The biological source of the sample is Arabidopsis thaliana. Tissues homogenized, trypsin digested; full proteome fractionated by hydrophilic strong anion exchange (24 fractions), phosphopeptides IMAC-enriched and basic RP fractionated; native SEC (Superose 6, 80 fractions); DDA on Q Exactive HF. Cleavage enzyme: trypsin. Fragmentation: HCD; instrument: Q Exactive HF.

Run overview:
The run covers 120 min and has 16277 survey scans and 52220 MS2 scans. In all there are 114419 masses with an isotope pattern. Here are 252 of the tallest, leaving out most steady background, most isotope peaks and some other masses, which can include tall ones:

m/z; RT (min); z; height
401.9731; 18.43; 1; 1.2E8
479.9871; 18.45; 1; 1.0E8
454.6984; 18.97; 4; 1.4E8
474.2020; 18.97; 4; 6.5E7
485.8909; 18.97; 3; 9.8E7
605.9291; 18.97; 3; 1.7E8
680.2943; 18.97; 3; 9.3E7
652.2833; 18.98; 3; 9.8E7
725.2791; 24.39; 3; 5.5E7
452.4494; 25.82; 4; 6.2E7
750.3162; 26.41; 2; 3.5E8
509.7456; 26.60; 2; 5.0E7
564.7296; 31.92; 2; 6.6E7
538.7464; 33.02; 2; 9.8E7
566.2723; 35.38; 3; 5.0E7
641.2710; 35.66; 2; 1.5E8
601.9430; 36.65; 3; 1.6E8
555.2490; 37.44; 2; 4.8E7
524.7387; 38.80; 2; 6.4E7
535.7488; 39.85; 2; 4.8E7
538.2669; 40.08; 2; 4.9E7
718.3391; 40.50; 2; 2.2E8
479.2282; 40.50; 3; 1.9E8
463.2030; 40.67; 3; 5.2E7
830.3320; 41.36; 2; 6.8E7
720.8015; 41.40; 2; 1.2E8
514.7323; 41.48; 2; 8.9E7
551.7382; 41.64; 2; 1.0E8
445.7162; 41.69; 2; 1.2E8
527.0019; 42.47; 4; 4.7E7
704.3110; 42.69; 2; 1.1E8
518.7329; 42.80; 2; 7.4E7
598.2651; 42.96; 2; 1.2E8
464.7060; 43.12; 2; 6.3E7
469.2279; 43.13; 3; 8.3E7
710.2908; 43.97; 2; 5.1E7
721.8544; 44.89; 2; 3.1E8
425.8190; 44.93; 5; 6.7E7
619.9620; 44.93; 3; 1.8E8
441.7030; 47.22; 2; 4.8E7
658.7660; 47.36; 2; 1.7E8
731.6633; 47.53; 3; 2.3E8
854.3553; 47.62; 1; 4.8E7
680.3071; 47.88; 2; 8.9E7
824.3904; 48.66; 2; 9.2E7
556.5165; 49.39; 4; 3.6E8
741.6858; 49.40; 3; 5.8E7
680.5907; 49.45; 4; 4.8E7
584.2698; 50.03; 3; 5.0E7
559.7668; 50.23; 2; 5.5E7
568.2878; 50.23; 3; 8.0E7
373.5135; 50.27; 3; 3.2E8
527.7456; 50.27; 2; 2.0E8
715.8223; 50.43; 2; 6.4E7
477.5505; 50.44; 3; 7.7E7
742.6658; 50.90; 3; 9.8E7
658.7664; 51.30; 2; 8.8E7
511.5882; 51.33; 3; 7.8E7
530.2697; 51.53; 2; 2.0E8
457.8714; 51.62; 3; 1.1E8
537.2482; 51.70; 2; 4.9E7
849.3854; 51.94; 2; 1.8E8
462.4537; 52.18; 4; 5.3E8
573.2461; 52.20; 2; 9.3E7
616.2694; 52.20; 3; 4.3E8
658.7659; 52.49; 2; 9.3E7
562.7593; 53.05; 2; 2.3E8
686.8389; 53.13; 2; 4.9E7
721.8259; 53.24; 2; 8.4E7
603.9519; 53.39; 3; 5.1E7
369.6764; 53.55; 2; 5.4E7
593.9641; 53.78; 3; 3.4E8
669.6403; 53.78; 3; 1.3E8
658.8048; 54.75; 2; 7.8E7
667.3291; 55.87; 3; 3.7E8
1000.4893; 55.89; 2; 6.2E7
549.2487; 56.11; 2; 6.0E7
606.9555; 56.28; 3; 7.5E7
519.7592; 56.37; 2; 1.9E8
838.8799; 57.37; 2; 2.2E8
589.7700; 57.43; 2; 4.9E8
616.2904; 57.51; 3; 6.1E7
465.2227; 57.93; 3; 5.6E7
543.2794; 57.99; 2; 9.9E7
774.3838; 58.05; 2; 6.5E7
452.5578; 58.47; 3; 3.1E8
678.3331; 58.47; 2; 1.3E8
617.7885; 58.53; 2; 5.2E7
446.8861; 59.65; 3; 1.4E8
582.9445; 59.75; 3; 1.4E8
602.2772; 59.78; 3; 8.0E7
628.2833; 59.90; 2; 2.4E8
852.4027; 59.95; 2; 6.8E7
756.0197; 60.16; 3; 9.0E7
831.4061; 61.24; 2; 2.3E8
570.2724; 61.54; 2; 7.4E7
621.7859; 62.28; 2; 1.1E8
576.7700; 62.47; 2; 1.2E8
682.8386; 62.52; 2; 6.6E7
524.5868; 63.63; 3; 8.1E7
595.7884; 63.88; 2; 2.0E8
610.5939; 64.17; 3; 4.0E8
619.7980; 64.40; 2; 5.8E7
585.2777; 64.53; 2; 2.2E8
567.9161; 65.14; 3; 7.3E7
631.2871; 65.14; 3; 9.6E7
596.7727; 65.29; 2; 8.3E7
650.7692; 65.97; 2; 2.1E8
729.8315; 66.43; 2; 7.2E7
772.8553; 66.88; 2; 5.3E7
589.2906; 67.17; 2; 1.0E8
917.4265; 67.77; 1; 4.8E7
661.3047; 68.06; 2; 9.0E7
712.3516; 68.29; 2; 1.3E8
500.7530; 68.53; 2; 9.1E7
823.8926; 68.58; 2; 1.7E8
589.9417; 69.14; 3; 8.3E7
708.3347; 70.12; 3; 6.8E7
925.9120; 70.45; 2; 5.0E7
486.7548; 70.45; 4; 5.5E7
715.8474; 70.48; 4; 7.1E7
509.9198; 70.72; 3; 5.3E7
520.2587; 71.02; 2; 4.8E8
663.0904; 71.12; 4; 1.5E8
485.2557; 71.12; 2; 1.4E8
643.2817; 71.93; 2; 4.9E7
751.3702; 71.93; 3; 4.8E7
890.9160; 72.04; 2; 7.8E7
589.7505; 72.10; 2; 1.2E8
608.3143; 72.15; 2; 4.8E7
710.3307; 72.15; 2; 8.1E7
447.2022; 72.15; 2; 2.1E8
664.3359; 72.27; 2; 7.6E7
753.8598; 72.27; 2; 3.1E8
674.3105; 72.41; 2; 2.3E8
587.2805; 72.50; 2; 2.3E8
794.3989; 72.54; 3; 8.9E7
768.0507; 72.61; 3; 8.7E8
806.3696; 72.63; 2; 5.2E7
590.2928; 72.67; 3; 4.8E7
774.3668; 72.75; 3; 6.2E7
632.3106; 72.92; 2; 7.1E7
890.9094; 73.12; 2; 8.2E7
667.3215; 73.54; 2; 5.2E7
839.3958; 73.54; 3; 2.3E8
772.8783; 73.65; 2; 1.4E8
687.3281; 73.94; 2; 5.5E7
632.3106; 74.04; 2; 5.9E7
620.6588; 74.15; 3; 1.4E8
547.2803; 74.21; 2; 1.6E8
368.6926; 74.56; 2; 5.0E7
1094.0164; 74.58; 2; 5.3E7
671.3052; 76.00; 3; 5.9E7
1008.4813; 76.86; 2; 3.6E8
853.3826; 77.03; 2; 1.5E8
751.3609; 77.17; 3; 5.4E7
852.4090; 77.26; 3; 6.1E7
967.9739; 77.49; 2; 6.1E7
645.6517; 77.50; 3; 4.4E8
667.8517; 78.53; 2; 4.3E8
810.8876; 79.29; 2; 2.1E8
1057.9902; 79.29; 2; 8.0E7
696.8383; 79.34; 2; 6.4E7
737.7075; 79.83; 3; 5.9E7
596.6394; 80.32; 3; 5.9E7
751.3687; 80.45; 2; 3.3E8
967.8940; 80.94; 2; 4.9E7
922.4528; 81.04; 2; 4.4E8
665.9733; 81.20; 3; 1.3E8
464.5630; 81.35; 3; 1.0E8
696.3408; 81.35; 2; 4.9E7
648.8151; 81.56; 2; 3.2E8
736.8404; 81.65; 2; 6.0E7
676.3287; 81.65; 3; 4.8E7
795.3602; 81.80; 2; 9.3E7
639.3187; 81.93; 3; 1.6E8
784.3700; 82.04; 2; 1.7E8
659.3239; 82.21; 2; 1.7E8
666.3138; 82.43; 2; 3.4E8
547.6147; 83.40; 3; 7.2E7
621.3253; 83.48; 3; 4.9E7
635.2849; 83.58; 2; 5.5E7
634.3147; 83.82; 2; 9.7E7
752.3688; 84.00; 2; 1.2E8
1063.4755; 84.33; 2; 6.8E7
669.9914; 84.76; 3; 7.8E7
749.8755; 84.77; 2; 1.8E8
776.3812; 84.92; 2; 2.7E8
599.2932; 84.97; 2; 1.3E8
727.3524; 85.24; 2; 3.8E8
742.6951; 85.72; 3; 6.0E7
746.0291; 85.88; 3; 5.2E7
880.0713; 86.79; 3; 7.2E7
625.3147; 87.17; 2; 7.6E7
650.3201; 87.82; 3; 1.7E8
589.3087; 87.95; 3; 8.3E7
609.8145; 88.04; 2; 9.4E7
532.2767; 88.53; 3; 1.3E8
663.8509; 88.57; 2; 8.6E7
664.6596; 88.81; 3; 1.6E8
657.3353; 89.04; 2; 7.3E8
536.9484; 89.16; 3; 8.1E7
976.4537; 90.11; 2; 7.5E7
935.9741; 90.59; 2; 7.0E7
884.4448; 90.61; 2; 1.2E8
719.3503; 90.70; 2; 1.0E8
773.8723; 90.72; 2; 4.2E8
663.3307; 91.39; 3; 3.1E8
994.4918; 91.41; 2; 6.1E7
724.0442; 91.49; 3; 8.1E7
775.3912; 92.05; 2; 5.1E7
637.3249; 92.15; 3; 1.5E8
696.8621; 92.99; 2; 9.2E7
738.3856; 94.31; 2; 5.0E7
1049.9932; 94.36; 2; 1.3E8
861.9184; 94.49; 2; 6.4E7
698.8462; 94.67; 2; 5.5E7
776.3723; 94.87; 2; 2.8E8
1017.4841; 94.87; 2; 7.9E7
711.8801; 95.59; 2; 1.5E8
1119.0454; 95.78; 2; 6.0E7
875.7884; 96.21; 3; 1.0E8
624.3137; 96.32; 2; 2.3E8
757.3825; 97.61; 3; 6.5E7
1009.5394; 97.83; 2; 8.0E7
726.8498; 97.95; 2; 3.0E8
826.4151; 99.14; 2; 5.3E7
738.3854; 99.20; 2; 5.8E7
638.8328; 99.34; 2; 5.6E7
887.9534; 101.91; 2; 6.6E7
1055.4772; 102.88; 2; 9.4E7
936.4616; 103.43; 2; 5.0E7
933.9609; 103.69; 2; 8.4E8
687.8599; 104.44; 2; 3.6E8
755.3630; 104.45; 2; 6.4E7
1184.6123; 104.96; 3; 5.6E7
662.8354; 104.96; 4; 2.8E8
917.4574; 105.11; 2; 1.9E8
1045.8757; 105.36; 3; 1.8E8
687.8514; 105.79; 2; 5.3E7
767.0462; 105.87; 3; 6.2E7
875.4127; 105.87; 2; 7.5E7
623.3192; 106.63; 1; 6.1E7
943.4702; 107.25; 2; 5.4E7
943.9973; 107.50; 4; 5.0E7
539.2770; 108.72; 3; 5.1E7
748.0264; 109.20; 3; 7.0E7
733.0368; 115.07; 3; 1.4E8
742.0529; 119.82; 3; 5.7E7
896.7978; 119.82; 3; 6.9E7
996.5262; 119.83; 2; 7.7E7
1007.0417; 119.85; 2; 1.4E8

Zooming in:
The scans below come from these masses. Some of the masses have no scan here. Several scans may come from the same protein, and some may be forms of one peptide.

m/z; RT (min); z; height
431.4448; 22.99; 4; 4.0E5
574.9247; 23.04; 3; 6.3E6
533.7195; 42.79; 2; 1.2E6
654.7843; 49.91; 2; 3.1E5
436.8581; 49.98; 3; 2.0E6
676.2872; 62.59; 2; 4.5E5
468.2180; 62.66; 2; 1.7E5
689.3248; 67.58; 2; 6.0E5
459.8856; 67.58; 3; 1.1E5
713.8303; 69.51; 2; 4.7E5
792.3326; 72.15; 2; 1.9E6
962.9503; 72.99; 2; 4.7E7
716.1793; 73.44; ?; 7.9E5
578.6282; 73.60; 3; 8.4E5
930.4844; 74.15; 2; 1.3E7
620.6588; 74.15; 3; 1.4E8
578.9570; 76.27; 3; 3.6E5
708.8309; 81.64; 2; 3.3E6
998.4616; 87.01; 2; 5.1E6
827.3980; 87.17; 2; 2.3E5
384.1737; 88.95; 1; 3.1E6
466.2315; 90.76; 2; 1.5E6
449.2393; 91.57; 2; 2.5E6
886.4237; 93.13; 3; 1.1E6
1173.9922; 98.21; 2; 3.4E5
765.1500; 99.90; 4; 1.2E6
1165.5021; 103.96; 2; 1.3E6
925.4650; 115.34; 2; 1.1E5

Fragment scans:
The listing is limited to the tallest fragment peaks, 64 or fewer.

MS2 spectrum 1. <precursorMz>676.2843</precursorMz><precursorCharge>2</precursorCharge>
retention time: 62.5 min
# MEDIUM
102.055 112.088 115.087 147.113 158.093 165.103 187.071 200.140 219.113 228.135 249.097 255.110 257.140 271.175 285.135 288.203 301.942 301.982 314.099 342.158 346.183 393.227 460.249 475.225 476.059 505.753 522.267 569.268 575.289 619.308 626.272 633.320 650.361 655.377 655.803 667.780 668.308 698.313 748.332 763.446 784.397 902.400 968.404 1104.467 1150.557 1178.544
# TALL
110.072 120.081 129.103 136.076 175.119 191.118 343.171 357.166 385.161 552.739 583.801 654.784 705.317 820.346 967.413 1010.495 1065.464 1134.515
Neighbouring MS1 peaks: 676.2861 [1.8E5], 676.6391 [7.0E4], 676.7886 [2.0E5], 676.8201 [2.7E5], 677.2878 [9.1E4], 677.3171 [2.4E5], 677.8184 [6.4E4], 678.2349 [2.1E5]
Ranking:
1) [Carbamyl]-GFHFDTEEGNR - very likely
Source protein: Trigger factor-like protein TIG, Chloroplastic (TIG, Q8S9L5)
What each peak is: 175.119 y1 | 346.183 y3 | 475.225 y4 | 705.317 y6 | 820.346 y7 | 967.413 y8 | 1104.467 y9 | 552.739 y9^2 | 626.272 y10^2 | 385.161 b3 | 158.093 y1-17 | 357.166 a3 | 667.780 prec-17^2 | 187.071 EG internal | 257.140 FH-28 internal | 285.135 FH internal | 102.055 E immonium | 110.072 H immonium | 112.088 R-17 immonium | 120.081 F immonium

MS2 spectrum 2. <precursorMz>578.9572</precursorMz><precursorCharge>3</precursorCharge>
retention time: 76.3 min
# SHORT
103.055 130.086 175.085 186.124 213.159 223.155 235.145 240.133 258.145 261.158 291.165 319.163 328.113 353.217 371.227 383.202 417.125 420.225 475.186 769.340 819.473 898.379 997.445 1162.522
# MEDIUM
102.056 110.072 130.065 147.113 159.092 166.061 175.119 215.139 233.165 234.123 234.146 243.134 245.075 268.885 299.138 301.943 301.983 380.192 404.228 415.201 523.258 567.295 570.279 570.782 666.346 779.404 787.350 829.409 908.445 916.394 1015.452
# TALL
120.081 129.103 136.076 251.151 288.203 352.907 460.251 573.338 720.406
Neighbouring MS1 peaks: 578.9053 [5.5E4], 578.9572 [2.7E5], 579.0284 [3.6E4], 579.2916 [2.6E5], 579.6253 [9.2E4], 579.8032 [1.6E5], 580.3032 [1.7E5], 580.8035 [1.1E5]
Ranking:
1) EKIN[Deamidated]GEDEVFIGDIR - very likely
Source protein: Uncharacterized protein At2g37660, chloroplastic (At2g37660, O80934)
What each peak is: 175.119 y1 | 288.203 y2 | 460.251 y4 | 573.338 y5 | 720.406 y6 | 819.473 y7 | 258.145 b2 | 371.227 b3 | 787.350 b7 | 916.394 b8 | 1015.452 b9 | 1162.522 b10 | 240.133 b2-18 | 353.217 b3-18 | 769.340 b7-18 | 898.379 b8-18 | 997.445 b9-18 | 102.056 a1 | 233.165 FI-28 internal | 245.075 ED internal | 261.158 FI internal | 417.125 N[Deamidated]GED internal | 120.081 F immonium

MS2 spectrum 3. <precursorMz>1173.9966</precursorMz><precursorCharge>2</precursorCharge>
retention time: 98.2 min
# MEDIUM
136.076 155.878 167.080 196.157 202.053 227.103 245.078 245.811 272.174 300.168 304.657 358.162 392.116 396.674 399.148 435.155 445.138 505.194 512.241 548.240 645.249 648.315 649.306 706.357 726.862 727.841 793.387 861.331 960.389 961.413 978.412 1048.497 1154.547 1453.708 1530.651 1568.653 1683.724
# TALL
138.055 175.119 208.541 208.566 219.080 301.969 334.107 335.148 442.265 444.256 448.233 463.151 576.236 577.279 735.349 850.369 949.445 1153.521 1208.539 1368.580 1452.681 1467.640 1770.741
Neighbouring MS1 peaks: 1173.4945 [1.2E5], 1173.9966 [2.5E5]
Ranking:
1) AM[Oxidation]DEISDTVC[Carbamidomethyl]C[Carbamidomethyl]VVDSAELC[Carbamidomethyl]R with an M+1 precursor - near certain
Source protein: Mitochondrial intermediate peptidase, mitochondrial (OCT1, F4KDA5)
What each peak is: 175.119 y1 | 335.148 y2 | 448.233 y3 | 577.279 y4 | 648.315 y5 | 735.349 y6 | 850.369 y7 | 949.445 y8 | 1048.497 y9 | 1208.539 y10 | 1368.580 y11 | 1467.640 y12 | 1683.724 y14 | 1770.741 y15 | 219.080 b2 | 334.107 b3 | 463.151 b4 | 576.236 b5 | 978.412 b9 | 445.138 b4-18 | 645.249 b6-18 | 861.331 b8-18 | 960.389 b9-18 | 435.155 a4 | 548.240 a5 | 245.078 DE internal | 358.162 DEI internal | 392.116 M[Oxidation]DE internal | 505.194 M[Oxidation]DEI internal

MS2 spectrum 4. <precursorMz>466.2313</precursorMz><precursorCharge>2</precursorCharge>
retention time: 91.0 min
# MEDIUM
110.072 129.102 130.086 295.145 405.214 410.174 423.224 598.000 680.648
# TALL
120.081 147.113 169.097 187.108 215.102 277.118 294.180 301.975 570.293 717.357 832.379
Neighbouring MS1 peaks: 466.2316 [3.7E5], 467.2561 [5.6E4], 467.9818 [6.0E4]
Ranking:
1) VDFFEFK - near certain
Source protein: Calcium-binding protein CML42 (CML42, Q9SVG9) (or a close relative)
What each peak is: 147.113 y1 | 294.180 y2 | 423.224 y3 | 570.293 y4 | 717.357 y5 | 832.379 y6 | 215.102 b2 | 129.102 y1-18 | 130.086 y1-17 | 405.214 y3-18 | 187.108 a2 | 277.118 FE internal | 295.145 FF internal | 410.174 DFF internal | 120.081 F immonium

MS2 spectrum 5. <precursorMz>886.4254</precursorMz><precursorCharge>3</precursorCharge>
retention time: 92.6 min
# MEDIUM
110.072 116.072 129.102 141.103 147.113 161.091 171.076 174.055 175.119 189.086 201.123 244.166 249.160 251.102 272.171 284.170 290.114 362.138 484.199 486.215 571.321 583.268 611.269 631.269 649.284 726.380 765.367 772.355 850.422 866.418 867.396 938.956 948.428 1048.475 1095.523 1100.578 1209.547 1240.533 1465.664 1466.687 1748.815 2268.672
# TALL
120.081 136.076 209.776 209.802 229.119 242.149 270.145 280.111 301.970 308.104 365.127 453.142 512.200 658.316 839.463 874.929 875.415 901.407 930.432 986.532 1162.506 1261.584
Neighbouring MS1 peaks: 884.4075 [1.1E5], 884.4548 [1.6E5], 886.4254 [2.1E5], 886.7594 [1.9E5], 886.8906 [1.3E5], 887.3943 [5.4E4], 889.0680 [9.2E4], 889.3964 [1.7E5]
Ranking:
1) STVESYIQPGNTGLNFDDFSSLHK with an M+1 precursor - very likely
Source protein: Calcium-binding protein CML42 (CML42, Q9SVG9)
What each peak is: 147.113 y1 | 284.170 y2 | 571.321 y5 | 948.428 y8 | 1095.523 y9 | 1209.547 y10 | 1748.815 y16 | 874.929 y16^2 | 938.956 y17^2 | 189.086 b2 | 129.102 y1-18 | 930.432 y8-18 | 866.418 y16-17^2 | 171.076 b2-18 | 270.145 b3-18 | 486.215 b5-18 | 649.284 b6-18 | 161.091 a2 | 110.072 H immonium | 120.081 F immonium | 136.076 Y immonium

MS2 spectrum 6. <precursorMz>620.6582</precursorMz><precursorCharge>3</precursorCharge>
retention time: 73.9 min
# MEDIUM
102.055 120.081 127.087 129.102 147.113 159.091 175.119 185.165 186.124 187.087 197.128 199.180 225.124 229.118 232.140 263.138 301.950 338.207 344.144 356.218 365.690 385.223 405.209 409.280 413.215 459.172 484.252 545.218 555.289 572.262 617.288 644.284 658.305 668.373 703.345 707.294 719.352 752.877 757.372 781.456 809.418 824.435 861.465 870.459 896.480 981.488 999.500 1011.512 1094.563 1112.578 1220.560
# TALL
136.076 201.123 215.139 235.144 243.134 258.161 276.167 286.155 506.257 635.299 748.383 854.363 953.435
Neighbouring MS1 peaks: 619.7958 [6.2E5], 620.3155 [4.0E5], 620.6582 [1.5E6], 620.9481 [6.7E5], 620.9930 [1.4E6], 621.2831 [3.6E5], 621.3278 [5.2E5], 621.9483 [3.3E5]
Ranking:
1) ELLVGKDDELLETETR - near certain
Source protein: Uncharacterized protein At2g37660, chloroplastic (At2g37660, O80934)
What each peak is: 175.119 y1 | 276.167 y2 | 405.209 y3 | 506.257 y4 | 635.299 y5 | 748.383 y6 | 861.465 y7 | 1220.560 y10 | 703.345 y12^2 | 752.877 y13^2 | 809.418 y14^2 | 243.134 b2 | 356.218 b3 | 870.459 b8 | 999.500 b9 | 1112.578 b10 | 617.288 y5-18 | 365.690 y6-18^2 | 225.124 b2-18 | 338.207 b3-18 | 981.488 b9-18 | 1094.563 b10-18 | 102.055 a1 | 215.139 a2 | 186.124 GK internal

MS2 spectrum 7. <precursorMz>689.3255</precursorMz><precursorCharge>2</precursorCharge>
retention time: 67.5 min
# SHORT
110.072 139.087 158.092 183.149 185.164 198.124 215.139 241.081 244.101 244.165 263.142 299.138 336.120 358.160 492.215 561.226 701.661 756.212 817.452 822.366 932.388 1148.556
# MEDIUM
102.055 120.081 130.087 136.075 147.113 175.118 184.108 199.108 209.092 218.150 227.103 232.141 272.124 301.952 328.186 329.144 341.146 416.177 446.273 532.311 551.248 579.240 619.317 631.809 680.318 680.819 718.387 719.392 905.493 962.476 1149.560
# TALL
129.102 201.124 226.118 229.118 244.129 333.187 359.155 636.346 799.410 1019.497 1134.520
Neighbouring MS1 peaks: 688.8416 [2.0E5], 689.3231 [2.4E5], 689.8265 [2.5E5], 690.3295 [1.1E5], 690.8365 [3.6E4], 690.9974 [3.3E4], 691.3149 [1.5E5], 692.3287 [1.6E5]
Ranking:
1) DKDGYYW[Trp->Kynurenin]LTGR - very likely
Source protein: Acetyl-coenzyme A synthetase, chloroplastic/glyoxysomal (ACS, B9DGD6)
What each peak is: 175.118 y1 | 232.141 y2 | 333.187 y3 | 446.273 y4 | 636.346 y5 | 799.410 y6 | 962.476 y7 | 1019.497 y8 | 1134.520 y9 | 631.809 y10^2 | 244.129 b2 | 359.155 b3 | 416.177 b4 | 579.240 b5 | 158.092 y1-17 | 619.317 y5-17 | 226.118 b2-18 | 227.103 b2-17 | 341.146 b3-18 | 561.226 b5-18 | 551.248 a5 | 680.318 prec-18^2 | 215.139 LT internal | 336.120 DGY internal | 136.075 Y immonium | 680.819 prec-18^2 M+1

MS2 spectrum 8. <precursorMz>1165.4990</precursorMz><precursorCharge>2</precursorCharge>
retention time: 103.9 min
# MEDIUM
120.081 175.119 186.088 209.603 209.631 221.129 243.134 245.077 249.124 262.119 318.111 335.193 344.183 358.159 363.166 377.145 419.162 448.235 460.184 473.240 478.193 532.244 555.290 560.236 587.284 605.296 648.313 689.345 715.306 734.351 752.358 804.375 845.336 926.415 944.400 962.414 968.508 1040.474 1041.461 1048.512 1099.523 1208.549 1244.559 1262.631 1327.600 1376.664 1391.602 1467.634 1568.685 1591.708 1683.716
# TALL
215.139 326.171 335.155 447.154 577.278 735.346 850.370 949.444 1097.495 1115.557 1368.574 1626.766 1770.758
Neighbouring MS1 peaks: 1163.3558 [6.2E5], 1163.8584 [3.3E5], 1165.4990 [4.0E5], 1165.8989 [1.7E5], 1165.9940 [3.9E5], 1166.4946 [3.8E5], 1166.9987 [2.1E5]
Ranking:
1) AMDEISDTVC[Carbamidomethyl]C[Carbamidomethyl]VVDSAELC[Carbamidomethyl]R - very likely
Source protein: Mitochondrial intermediate peptidase, mitochondrial (OCT1, F4KDA5)
What each peak is: 175.119 y1 | 335.155 y2 | 448.235 y3 | 577.278 y4 | 648.313 y5 | 735.346 y6 | 850.370 y7 | 949.444 y8 | 1048.512 y9 | 1208.549 y10 | 1368.574 y11 | 1467.634 y12 | 1568.685 y13 | 1683.716 y14 | 1770.758 y15 | 318.111 b3 | 447.154 b4 | 560.236 b5 | 962.414 b9 | 845.336 b8-18 | 944.400 b9-18 | 419.162 a4 | 532.244 a5 | 358.159 DEI internal
Probable co-eluting peptide: FGGDTPYSIM[Oxidation]FGPDIC[Carbamidomethyl]GYSTK/2 at m/z 1165.01, with 262.119 b3 | 335.193 y3 | 377.145 b4 | 478.193 b5 | 715.306 y6 | 1040.474 y9 | 1097.495 y10 | 1244.559 y11 | 1391.602 y12 | 1591.708 y14

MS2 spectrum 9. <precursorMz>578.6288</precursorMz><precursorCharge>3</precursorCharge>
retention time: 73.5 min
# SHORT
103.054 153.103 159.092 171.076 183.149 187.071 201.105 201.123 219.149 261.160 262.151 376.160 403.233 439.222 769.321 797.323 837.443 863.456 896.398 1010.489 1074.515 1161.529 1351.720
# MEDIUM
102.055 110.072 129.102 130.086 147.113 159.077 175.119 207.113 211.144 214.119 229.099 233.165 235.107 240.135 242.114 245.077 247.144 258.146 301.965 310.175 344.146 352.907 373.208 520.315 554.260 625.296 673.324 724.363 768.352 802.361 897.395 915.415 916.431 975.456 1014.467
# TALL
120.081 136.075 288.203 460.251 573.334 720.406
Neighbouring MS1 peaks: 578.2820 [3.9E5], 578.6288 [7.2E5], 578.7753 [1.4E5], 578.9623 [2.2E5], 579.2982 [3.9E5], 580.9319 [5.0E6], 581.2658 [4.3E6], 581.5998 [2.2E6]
Against scan 2, this peptide measures about 0.99 Da lighter. Recurring here: that scan's b2, y1, y2, y4, y5 and y6. Moved by the same mass: that scan's b8 to 915.415, b9 to 1014.467, b10 to 1161.529.
Ranking:
1) EKINGEDEVFIGDIR - near certain
Source protein: Uncharacterized protein At2g37660, chloroplastic (At2g37660, O80934)
What each peak is: 175.119 y1 | 288.203 y2 | 403.233 y3 | 460.251 y4 | 573.334 y5 | 720.406 y6 | 625.296 y11^2 | 258.146 b2 | 915.415 b8 | 1014.467 b9 | 1161.529 b10 | 673.324 y12-18^2 | 240.135 b2-18 | 768.352 b7-18 | 897.395 b8-18 | 102.055 a1 | 159.077 GE-28 internal | 187.071 GE internal | 219.149 VF-28 internal | 233.165 FI-28 internal | 245.077 ED internal | 247.144 VF internal | 261.160 FI internal | 344.146 DEV internal | 120.081 F immonium

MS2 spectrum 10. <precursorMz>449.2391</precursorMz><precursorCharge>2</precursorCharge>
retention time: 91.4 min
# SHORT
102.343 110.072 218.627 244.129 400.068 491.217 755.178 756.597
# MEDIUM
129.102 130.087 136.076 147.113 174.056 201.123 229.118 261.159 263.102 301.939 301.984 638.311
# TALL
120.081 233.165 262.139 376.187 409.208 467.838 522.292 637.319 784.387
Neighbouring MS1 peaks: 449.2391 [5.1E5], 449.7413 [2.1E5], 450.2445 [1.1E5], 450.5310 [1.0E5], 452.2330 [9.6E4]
Ranking:
1) IFDLFDK - likely
2) LFDLFDK - long shot
Mass alone cannot separate the I and L versions.
Source protein: Calcium-binding protein CML42 (CML42, Q9SVG9)
What each peak is (top candidate): 147.113 y1 | 262.139 y2 | 409.208 y3 | 522.292 y4 | 637.319 y5 | 784.387 y6 | 261.159 b2 | 376.187 b3 | 129.102 y1-18 | 130.087 y1-17 | 244.129 y2-18 | 233.165 a2 | 201.123 DL-28 internal | 229.118 DL internal | 263.102 FD internal | 120.081 F immonium

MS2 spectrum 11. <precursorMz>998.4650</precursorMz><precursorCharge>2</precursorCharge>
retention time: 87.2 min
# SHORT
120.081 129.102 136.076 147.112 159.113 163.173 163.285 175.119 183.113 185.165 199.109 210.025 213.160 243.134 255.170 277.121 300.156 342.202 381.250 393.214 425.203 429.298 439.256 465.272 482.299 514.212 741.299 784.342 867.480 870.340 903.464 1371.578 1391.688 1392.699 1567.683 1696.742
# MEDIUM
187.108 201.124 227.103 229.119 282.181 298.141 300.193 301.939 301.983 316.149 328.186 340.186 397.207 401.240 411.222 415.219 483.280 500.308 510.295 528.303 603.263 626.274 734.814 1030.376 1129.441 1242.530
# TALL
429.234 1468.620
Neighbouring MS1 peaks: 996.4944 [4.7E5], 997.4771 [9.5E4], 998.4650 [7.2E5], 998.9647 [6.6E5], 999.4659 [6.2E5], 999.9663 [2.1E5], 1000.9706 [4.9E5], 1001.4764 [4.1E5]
Ranking:
1) LSVEVPEIVC[Carbamidomethyl]EDC[Carbamidomethyl]YQR - near certain
Source protein: Trigger factor-like protein TIG, Chloroplastic (TIG, Q8S9L5)
What each peak is: 175.119 y1 | 626.274 y4 | 741.299 y5 | 870.340 y6 | 1030.376 y7 | 1129.441 y8 | 1242.530 y9 | 1371.578 y10 | 1468.620 y11 | 734.814 y11^2 | 1567.683 y12 | 784.342 y12^2 | 1696.742 y13 | 201.124 b2 | 300.193 b3 | 429.234 b4 | 528.303 b5 | 867.480 b8 | 183.113 b2-18 | 282.181 b3-18 | 411.222 b4-18 | 510.295 b5-18 | 401.240 a4 | 500.308 a5 | 159.113 SV-28 internal | 185.165 IV-28 internal | 187.108 SV internal | 199.109 PE-28 internal | 213.160 IV internal | 227.103 PE internal | 229.119 VE internal | 243.134 EI internal | 298.141 SVE-18 internal | 316.149 SVE internal | 328.186 VEV internal | 340.186 PEI internal | 342.202 EIV internal | 415.219 SVEV internal | 439.256 VPEI internal | 136.076 Y immonium

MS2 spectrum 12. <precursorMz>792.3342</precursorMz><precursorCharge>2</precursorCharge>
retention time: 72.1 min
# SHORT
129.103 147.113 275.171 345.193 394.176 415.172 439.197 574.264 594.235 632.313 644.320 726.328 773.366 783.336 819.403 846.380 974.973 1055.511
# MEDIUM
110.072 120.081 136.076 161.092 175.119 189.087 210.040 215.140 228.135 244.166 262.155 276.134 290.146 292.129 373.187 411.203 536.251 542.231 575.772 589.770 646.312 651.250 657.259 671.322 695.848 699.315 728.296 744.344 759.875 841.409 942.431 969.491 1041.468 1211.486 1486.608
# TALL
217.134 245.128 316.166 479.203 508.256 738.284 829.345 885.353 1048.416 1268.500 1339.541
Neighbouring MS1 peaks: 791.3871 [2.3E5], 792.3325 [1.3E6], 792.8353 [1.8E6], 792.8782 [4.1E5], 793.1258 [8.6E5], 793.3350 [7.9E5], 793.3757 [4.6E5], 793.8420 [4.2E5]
Ranking:
1) PFAGYYFSGDGC[Carbamidomethyl]SR - near certain
Source protein: Acetyl-coenzyme A synthetase, chloroplastic/glyoxysomal (ACS, B9DGD6)
What each peak is: 175.119 y1 | 479.203 y4 | 594.235 y5 | 651.250 y6 | 738.284 y7 | 885.353 y8 | 1048.416 y9 | 1211.486 y10 | 1268.500 y11 | 1339.541 y12 | 1486.608 y13 | 245.128 b2 | 316.166 b3 | 373.187 b4 | 536.251 b5 | 699.315 b6 | 846.380 b7 | 217.134 a2 | 345.193 a4 | 508.256 a5 | 671.322 a6 | 276.134 FAG internal | 292.129 AGY internal | 439.197 FAGY internal | 120.081 F immonium | 136.076 Y immonium

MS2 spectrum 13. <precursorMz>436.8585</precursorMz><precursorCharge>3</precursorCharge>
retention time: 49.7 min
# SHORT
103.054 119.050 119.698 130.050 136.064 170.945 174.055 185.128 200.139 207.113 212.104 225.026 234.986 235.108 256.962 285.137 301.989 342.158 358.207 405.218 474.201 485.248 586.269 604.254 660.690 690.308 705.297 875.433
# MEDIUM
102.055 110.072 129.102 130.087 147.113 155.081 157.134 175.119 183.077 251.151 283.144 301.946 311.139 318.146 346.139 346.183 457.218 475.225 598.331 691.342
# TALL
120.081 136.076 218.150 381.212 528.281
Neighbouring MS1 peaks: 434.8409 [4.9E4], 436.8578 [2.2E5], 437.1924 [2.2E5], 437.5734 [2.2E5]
Relative to scan 1, the neutral mass is about 43.00 Da lighter. The peaks in common include that scan's y1, y3 and y4. Shifted by that mass: scan 1's b3 to 342.158.
Ranking:
1) GFHFDTEEGNR - near certain
Source protein: Trigger factor-like protein TIG, Chloroplastic (TIG, Q8S9L5)
What each peak is: 175.119 y1 | 346.183 y3 | 475.225 y4 | 342.158 b3 | 604.254 b5 | 705.297 b6 | 457.218 y4-18 | 102.055 E immonium | 110.072 H immonium | 120.081 F immonium

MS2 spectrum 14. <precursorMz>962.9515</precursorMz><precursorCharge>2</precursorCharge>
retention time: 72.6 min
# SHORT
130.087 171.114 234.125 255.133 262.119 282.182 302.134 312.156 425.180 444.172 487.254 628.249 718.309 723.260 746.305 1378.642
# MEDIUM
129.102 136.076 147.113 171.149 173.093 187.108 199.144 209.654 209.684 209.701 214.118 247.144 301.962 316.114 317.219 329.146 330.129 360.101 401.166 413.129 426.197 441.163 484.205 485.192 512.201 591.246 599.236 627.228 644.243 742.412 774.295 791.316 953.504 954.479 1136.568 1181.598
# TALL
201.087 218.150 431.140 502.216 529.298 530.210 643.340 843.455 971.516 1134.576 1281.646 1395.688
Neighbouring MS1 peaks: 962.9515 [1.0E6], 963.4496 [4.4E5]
Ranking:
1) AEDDVNFYQTVNPDVAK - near certain
Source protein: Protein disulfide isomerase-like 1-4 (PDIL1-4, Q9FF55)
What each peak is: 147.113 y1 | 218.150 y2 | 317.219 y3 | 529.298 y5 | 643.340 y6 | 742.412 y7 | 843.455 y8 | 971.516 y9 | 1134.576 y10 | 1281.646 y11 | 1395.688 y12 | 201.087 b2 | 316.114 b3 | 431.140 b4 | 530.210 b5 | 791.316 b7 | 129.102 y1-18 | 130.087 y1-17 | 953.504 y9-18 | 954.479 y9-17 | 413.129 b4-18 | 512.201 b5-18 | 627.228 b6-17 | 774.295 b7-17 | 173.093 a2 | 502.216 a5 | 171.114 VA internal | 214.118 VN internal | 234.125 NF-28 internal | 262.119 NF internal | 312.156 PDV internal | 329.146 DVN internal | 330.129 DDV internal | 360.101 EDD internal | 425.180 NFY internal | 426.197 VNPD internal | 444.172 DDVN internal | 136.076 Y immonium

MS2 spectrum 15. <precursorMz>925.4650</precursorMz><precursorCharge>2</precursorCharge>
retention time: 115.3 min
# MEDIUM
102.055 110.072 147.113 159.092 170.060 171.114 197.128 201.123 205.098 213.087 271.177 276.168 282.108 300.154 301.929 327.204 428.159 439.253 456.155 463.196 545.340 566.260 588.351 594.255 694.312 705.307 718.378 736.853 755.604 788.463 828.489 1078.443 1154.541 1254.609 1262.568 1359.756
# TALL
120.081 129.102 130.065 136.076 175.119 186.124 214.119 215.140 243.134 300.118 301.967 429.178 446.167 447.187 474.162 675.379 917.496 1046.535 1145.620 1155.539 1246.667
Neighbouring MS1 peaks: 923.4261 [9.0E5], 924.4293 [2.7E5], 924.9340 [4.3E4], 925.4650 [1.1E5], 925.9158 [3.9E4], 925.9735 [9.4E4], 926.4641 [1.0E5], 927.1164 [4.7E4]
Ranking:
1) NGDGFITVEELSQALTR - near certain
Source protein: Calcium-binding protein CML42 (CML42, Q9SVG9)
What each peak is: 175.119 y1 | 276.168 y2 | 588.351 y5 | 675.379 y6 | 788.463 y7 | 917.496 y8 | 1046.535 y9 | 1145.620 y10 | 1246.667 y11 | 1359.756 y12 | 705.307 b7 | 1262.568 b12 | 474.162 b5-17 | 102.055 E immonium | 120.081 F immonium

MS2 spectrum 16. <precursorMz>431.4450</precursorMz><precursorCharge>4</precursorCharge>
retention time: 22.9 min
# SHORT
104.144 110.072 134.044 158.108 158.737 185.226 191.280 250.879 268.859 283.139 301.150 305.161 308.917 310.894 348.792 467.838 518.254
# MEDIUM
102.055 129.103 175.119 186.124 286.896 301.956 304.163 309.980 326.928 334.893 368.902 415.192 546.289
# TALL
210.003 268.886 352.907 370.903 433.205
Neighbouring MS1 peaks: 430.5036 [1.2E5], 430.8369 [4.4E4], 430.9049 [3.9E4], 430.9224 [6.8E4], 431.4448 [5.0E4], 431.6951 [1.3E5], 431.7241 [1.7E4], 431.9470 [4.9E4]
Ranking:
1) GKDEEEM[Oxidation]RGEIEER - near certain
Source protein: Histone-binding protein MSI1 (MSI1, O22467)
What each peak is: 175.119 y1 | 304.163 y2 | 433.205 y3 | 546.289 y4 | 518.254 y8^2 | 186.124 b2 | 301.150 b3 | 415.192 y3-18 | 283.139 b3-18 | 102.055 E immonium

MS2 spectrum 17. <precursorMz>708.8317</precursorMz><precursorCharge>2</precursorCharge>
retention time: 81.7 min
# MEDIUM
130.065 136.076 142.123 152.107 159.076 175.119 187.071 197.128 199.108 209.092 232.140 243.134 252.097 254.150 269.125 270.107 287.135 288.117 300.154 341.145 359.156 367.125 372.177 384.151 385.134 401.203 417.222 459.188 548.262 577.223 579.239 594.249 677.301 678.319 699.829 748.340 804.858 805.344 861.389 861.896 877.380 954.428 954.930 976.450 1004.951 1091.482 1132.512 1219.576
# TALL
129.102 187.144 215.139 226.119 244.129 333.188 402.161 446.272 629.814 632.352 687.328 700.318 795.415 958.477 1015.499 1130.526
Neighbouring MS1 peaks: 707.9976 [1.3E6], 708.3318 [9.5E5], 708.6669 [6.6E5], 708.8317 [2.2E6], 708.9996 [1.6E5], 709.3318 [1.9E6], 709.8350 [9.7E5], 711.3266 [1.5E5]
Compared with scan 7, the neutral mass is about 39.01 Da heavier. Recurring here: that scan's y1, y2, y3 and y4.
Ranking:
1) [Carbamyl]-DKDGYYWLTGR - very likely
Source protein: Acetyl-coenzyme A synthetase, chloroplastic/glyoxysomal (ACS, B9DGD6)
What each peak is: 175.119 y1 | 232.140 y2 | 333.188 y3 | 446.272 y4 | 632.352 y5 | 795.415 y6 | 958.477 y7 | 1015.499 y8 | 1130.526 y9 | 629.814 y10^2 | 287.135 b2 | 402.161 b3 | 459.188 b4 | 269.125 b2-18 | 270.107 b2-17 | 384.151 b3-18 | 385.134 b3-17 | 699.829 prec-18^2 | 700.318 prec-17^2 | 159.076 TG internal | 187.144 LT-28 internal | 197.128 LT-18 internal | 215.139 LT internal | 244.129 KD internal | 136.076 Y immonium

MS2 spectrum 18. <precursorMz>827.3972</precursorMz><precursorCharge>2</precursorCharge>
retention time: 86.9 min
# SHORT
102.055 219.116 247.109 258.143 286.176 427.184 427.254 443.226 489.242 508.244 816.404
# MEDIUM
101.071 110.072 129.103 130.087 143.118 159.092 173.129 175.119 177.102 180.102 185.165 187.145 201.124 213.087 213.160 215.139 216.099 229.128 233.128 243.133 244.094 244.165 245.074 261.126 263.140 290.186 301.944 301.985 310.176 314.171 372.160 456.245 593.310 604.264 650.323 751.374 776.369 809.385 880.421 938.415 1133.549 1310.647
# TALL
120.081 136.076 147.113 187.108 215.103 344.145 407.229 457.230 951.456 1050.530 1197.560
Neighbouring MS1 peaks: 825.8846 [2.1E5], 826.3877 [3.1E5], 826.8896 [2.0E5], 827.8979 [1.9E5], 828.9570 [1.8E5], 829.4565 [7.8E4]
Ranking:
1) DVEIM[Oxidation]VAETGWPYK - near certain
Source protein: glucan endo-1,3-beta-D-glucosidase (AN1_LOCUS24460, A0A654G7V6)
What each peak is: 147.113 y1 | 310.176 y2 | 407.229 y3 | 593.310 y4 | 650.323 y5 | 751.374 y6 | 880.421 y7 | 951.456 y8 | 1050.530 y9 | 1197.560 y10 | 1310.647 y11 | 215.103 b2 | 344.145 b3 | 457.230 b4 | 604.264 b5 | 129.103 y1-18 | 130.087 y1-17 | 187.108 a2 | 215.139 EI-28 internal | 219.116 M[Oxidation]V-28 internal | 243.133 EI internal | 247.109 M[Oxidation]V internal | 261.126 IM[Oxidation] internal | 102.055 E immonium | 136.076 Y immonium | 159.092 W immonium

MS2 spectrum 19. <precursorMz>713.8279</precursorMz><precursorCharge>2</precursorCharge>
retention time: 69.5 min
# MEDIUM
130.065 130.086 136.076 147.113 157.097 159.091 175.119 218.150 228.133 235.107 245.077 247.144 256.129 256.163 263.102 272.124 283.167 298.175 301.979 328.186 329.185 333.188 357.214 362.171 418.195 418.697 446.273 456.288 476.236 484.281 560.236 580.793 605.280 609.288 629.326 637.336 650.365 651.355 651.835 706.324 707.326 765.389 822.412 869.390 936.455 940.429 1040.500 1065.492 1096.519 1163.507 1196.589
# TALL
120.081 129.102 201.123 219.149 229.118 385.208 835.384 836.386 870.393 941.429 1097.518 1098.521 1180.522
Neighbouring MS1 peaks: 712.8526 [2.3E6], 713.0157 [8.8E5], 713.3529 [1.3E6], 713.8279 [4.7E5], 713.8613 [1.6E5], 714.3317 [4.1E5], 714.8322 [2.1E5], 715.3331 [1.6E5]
Ranking:
1) VFDENGDGFISAR - very likely
Source protein: Calcium-binding protein CML42 (CML42, Q9SVG9)
What each peak is: 175.119 y1 | 333.188 y3 | 446.273 y4 | 650.365 y6 | 765.389 y7 | 822.412 y8 | 936.455 y9 | 1065.492 y10 | 1180.522 y11 | 247.144 b2 | 362.171 b3 | 1163.507 b11-18 | 219.149 a2 | 120.081 F immonium
Probable co-eluting peptide: DLVGVAYTEEEAK/2 at m/z 712.35, with 147.113 y1 | 218.150 y2 | 229.118 b2 | 328.186 b3 | 385.208 b4 | 476.236 y4 | 605.280 y5 | 706.324 y6 | 869.390 y7 | 940.429 y8 | 1096.519 y10

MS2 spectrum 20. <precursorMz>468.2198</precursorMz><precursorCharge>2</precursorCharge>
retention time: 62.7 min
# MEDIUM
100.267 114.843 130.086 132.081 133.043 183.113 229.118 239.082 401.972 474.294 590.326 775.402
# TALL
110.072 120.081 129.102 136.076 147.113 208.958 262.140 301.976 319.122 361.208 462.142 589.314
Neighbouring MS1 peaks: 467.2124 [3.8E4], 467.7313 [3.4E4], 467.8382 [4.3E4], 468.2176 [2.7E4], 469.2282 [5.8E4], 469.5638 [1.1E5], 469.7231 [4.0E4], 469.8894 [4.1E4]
Ranking:
1) C[Carbamidomethyl]WDIVDK - near certain
Source protein: Acetyl-coenzyme A synthetase, chloroplastic/glyoxysomal (ACS, B9DGD6)
What each peak is: 147.113 y1 | 262.140 y2 | 361.208 y3 | 474.294 y4 | 589.314 y5 | 775.402 y6 | 462.142 b3 | 129.102 y1-18 | 130.086 y1-17 | 133.043 a1 | 319.122 a2 | 229.118 DI internal

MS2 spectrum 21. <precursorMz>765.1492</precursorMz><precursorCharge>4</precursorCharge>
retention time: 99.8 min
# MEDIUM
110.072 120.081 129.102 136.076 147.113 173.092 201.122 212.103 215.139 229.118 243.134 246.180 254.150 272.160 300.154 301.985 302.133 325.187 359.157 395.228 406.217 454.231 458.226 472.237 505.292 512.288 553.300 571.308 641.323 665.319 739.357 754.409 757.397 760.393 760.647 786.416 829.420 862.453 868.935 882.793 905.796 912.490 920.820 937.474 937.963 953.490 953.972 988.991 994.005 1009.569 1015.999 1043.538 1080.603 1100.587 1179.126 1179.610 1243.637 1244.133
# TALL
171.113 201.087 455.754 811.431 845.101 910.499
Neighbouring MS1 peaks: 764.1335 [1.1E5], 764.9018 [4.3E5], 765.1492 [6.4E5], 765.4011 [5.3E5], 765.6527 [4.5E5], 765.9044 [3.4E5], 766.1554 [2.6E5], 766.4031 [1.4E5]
Ranking:
1) IGTAEVESALVLHPQC[Carbamidomethyl]AEAAVVGIEHEVK with an M+1 precursor - near certain
Source protein: Acetyl-coenzyme A synthetase, chloroplastic/glyoxysomal (ACS, B9DGD6)
What each peak is: 147.113 y1 | 246.180 y2 | 512.288 y4 | 641.323 y5 | 754.409 y6 | 811.431 y7 | 406.217 y7^2 | 910.499 y8 | 455.754 y8^2 | 1009.569 y9 | 505.292 y9^2 | 1080.603 y10 | 868.935 y16^2 | 937.474 y17^2 | 994.005 y18^2 | 1043.538 y19^2 | 757.397 y21^3 | 1179.126 y22^2 | 786.416 y22^3 | 1243.637 y23^2 | 829.420 y23^3 | 862.453 y24^3 | 171.113 b2 | 272.160 b3 | 472.237 b5 | 571.308 b6 | 988.991 b19^2 | 129.102 y1-18 | 254.150 b3-18 | 325.187 b4-18 | 454.231 b5-18 | 553.300 b6-18 | 1015.999 b20-17^2 | 760.393 prec-18^4 | 760.647 prec-17^4 | 173.092 TA internal | 201.087 AE internal | 201.122 EV-28 internal | 215.139 IE-28 internal | 229.118 EV internal | 243.134 IE internal | 300.154 AEV internal | 302.133 TAE internal | 359.157 GTAE internal | 110.072 H immonium | 1244.133 y23^2 M+1

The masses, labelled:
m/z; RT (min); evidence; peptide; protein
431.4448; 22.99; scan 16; GKDEEEM[Oxidation]RGEIEER; MSI1
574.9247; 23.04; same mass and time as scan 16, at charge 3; GKDEEEM[Oxidation]RGEIEER; MSI1
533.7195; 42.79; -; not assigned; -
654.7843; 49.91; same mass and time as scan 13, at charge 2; GFHFDTEEGNR; TIG
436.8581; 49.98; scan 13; GFHFDTEEGNR; TIG
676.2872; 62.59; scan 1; [Carbamyl]-GFHFDTEEGNR; TIG
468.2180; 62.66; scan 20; C[Carbamidomethyl]WDIVDK; ACS
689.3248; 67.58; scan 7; DKDGYYW[Trp->Kynurenin]LTGR; ACS
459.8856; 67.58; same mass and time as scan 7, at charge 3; DKDGYYW[Trp->Kynurenin]LTGR; ACS
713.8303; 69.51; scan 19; VFDENGDGFISAR; CML42
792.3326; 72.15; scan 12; PFAGYYFSGDGC[Carbamidomethyl]SR; ACS
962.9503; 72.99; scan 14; AEDDVNFYQTVNPDVAK; PDIL1-4
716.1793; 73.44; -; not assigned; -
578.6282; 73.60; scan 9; EKINGEDEVFIGDIR; At2g37660
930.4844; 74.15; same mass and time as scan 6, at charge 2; ELLVGKDDELLETETR; At2g37660
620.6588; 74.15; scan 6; ELLVGKDDELLETETR; At2g37660
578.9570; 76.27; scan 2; EKIN[Deamidated]GEDEVFIGDIR; At2g37660
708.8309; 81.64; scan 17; [Carbamyl]-DKDGYYWLTGR; ACS
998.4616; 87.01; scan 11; LSVEVPEIVC[Carbamidomethyl]EDC[Carbamidomethyl]YQR; TIG
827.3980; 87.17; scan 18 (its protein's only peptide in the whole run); DVEIM[Oxidation]VAETGWPYK; glucan endo-1,3-beta-D-glucosidase (A0A654G7V6) (rests on one peptide)
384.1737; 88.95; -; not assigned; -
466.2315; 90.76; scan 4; VDFFEFK; CML42 (or a close relative)
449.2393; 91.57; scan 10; IFDLFDK (I or L uncertain); CML42
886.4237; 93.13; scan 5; STVESYIQPGNTGLNFDDFSSLHK with an M+1 precursor; CML42
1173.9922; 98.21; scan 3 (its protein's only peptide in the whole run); AM[Oxidation]DEISDTVC[Carbamidomethyl]C[Carbamidomethyl]VVDSAELC[Carbamidomethyl]R with an M+1 precursor; OCT1 (rests on one peptide)
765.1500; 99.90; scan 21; IGTAEVESALVLHPQC[Carbamidomethyl]AEAAVVGIEHEVK with an M+1 precursor; ACS
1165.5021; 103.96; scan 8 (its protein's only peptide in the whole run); AMDEISDTVC[Carbamidomethyl]C[Carbamidomethyl]VVDSAELC[Carbamidomethyl]R; OCT1 (rests on one peptide)
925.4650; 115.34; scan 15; NGDGFITVEELSQALTR; CML42

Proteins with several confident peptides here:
- Scans 1, 11 and 13: 2 peptides of Trigger factor-like protein TIG, Chloroplastic (TIG, Q8S9L5). These scans cover residues 110-125 and 300-310 of its 547 residues.
- Scans 2, 6 and 9: 2 peptides of Uncharacterized protein At2g37660, chloroplastic (At2g37660, O80934). These scans cover residues 116-130 and 258-273 of its 325 residues.
- Scans 4, 5, 10, 15 and 19: 5 peptides of Calcium-binding protein CML42 (CML42, Q9SVG9). These scans cover residues 33-56, 68-91, 127-139 and 174-180 of its 191 residues. 1 of the peptides could also come from a close relative.
- Scans 7, 12, 17, 20 and 21: 4 peptides of Acetyl-coenzyme A synthetase, chloroplastic/glyoxysomal (ACS, B9DGD6). These scans cover residues 438-444, 587-611 and 623-651 of its 743 residues.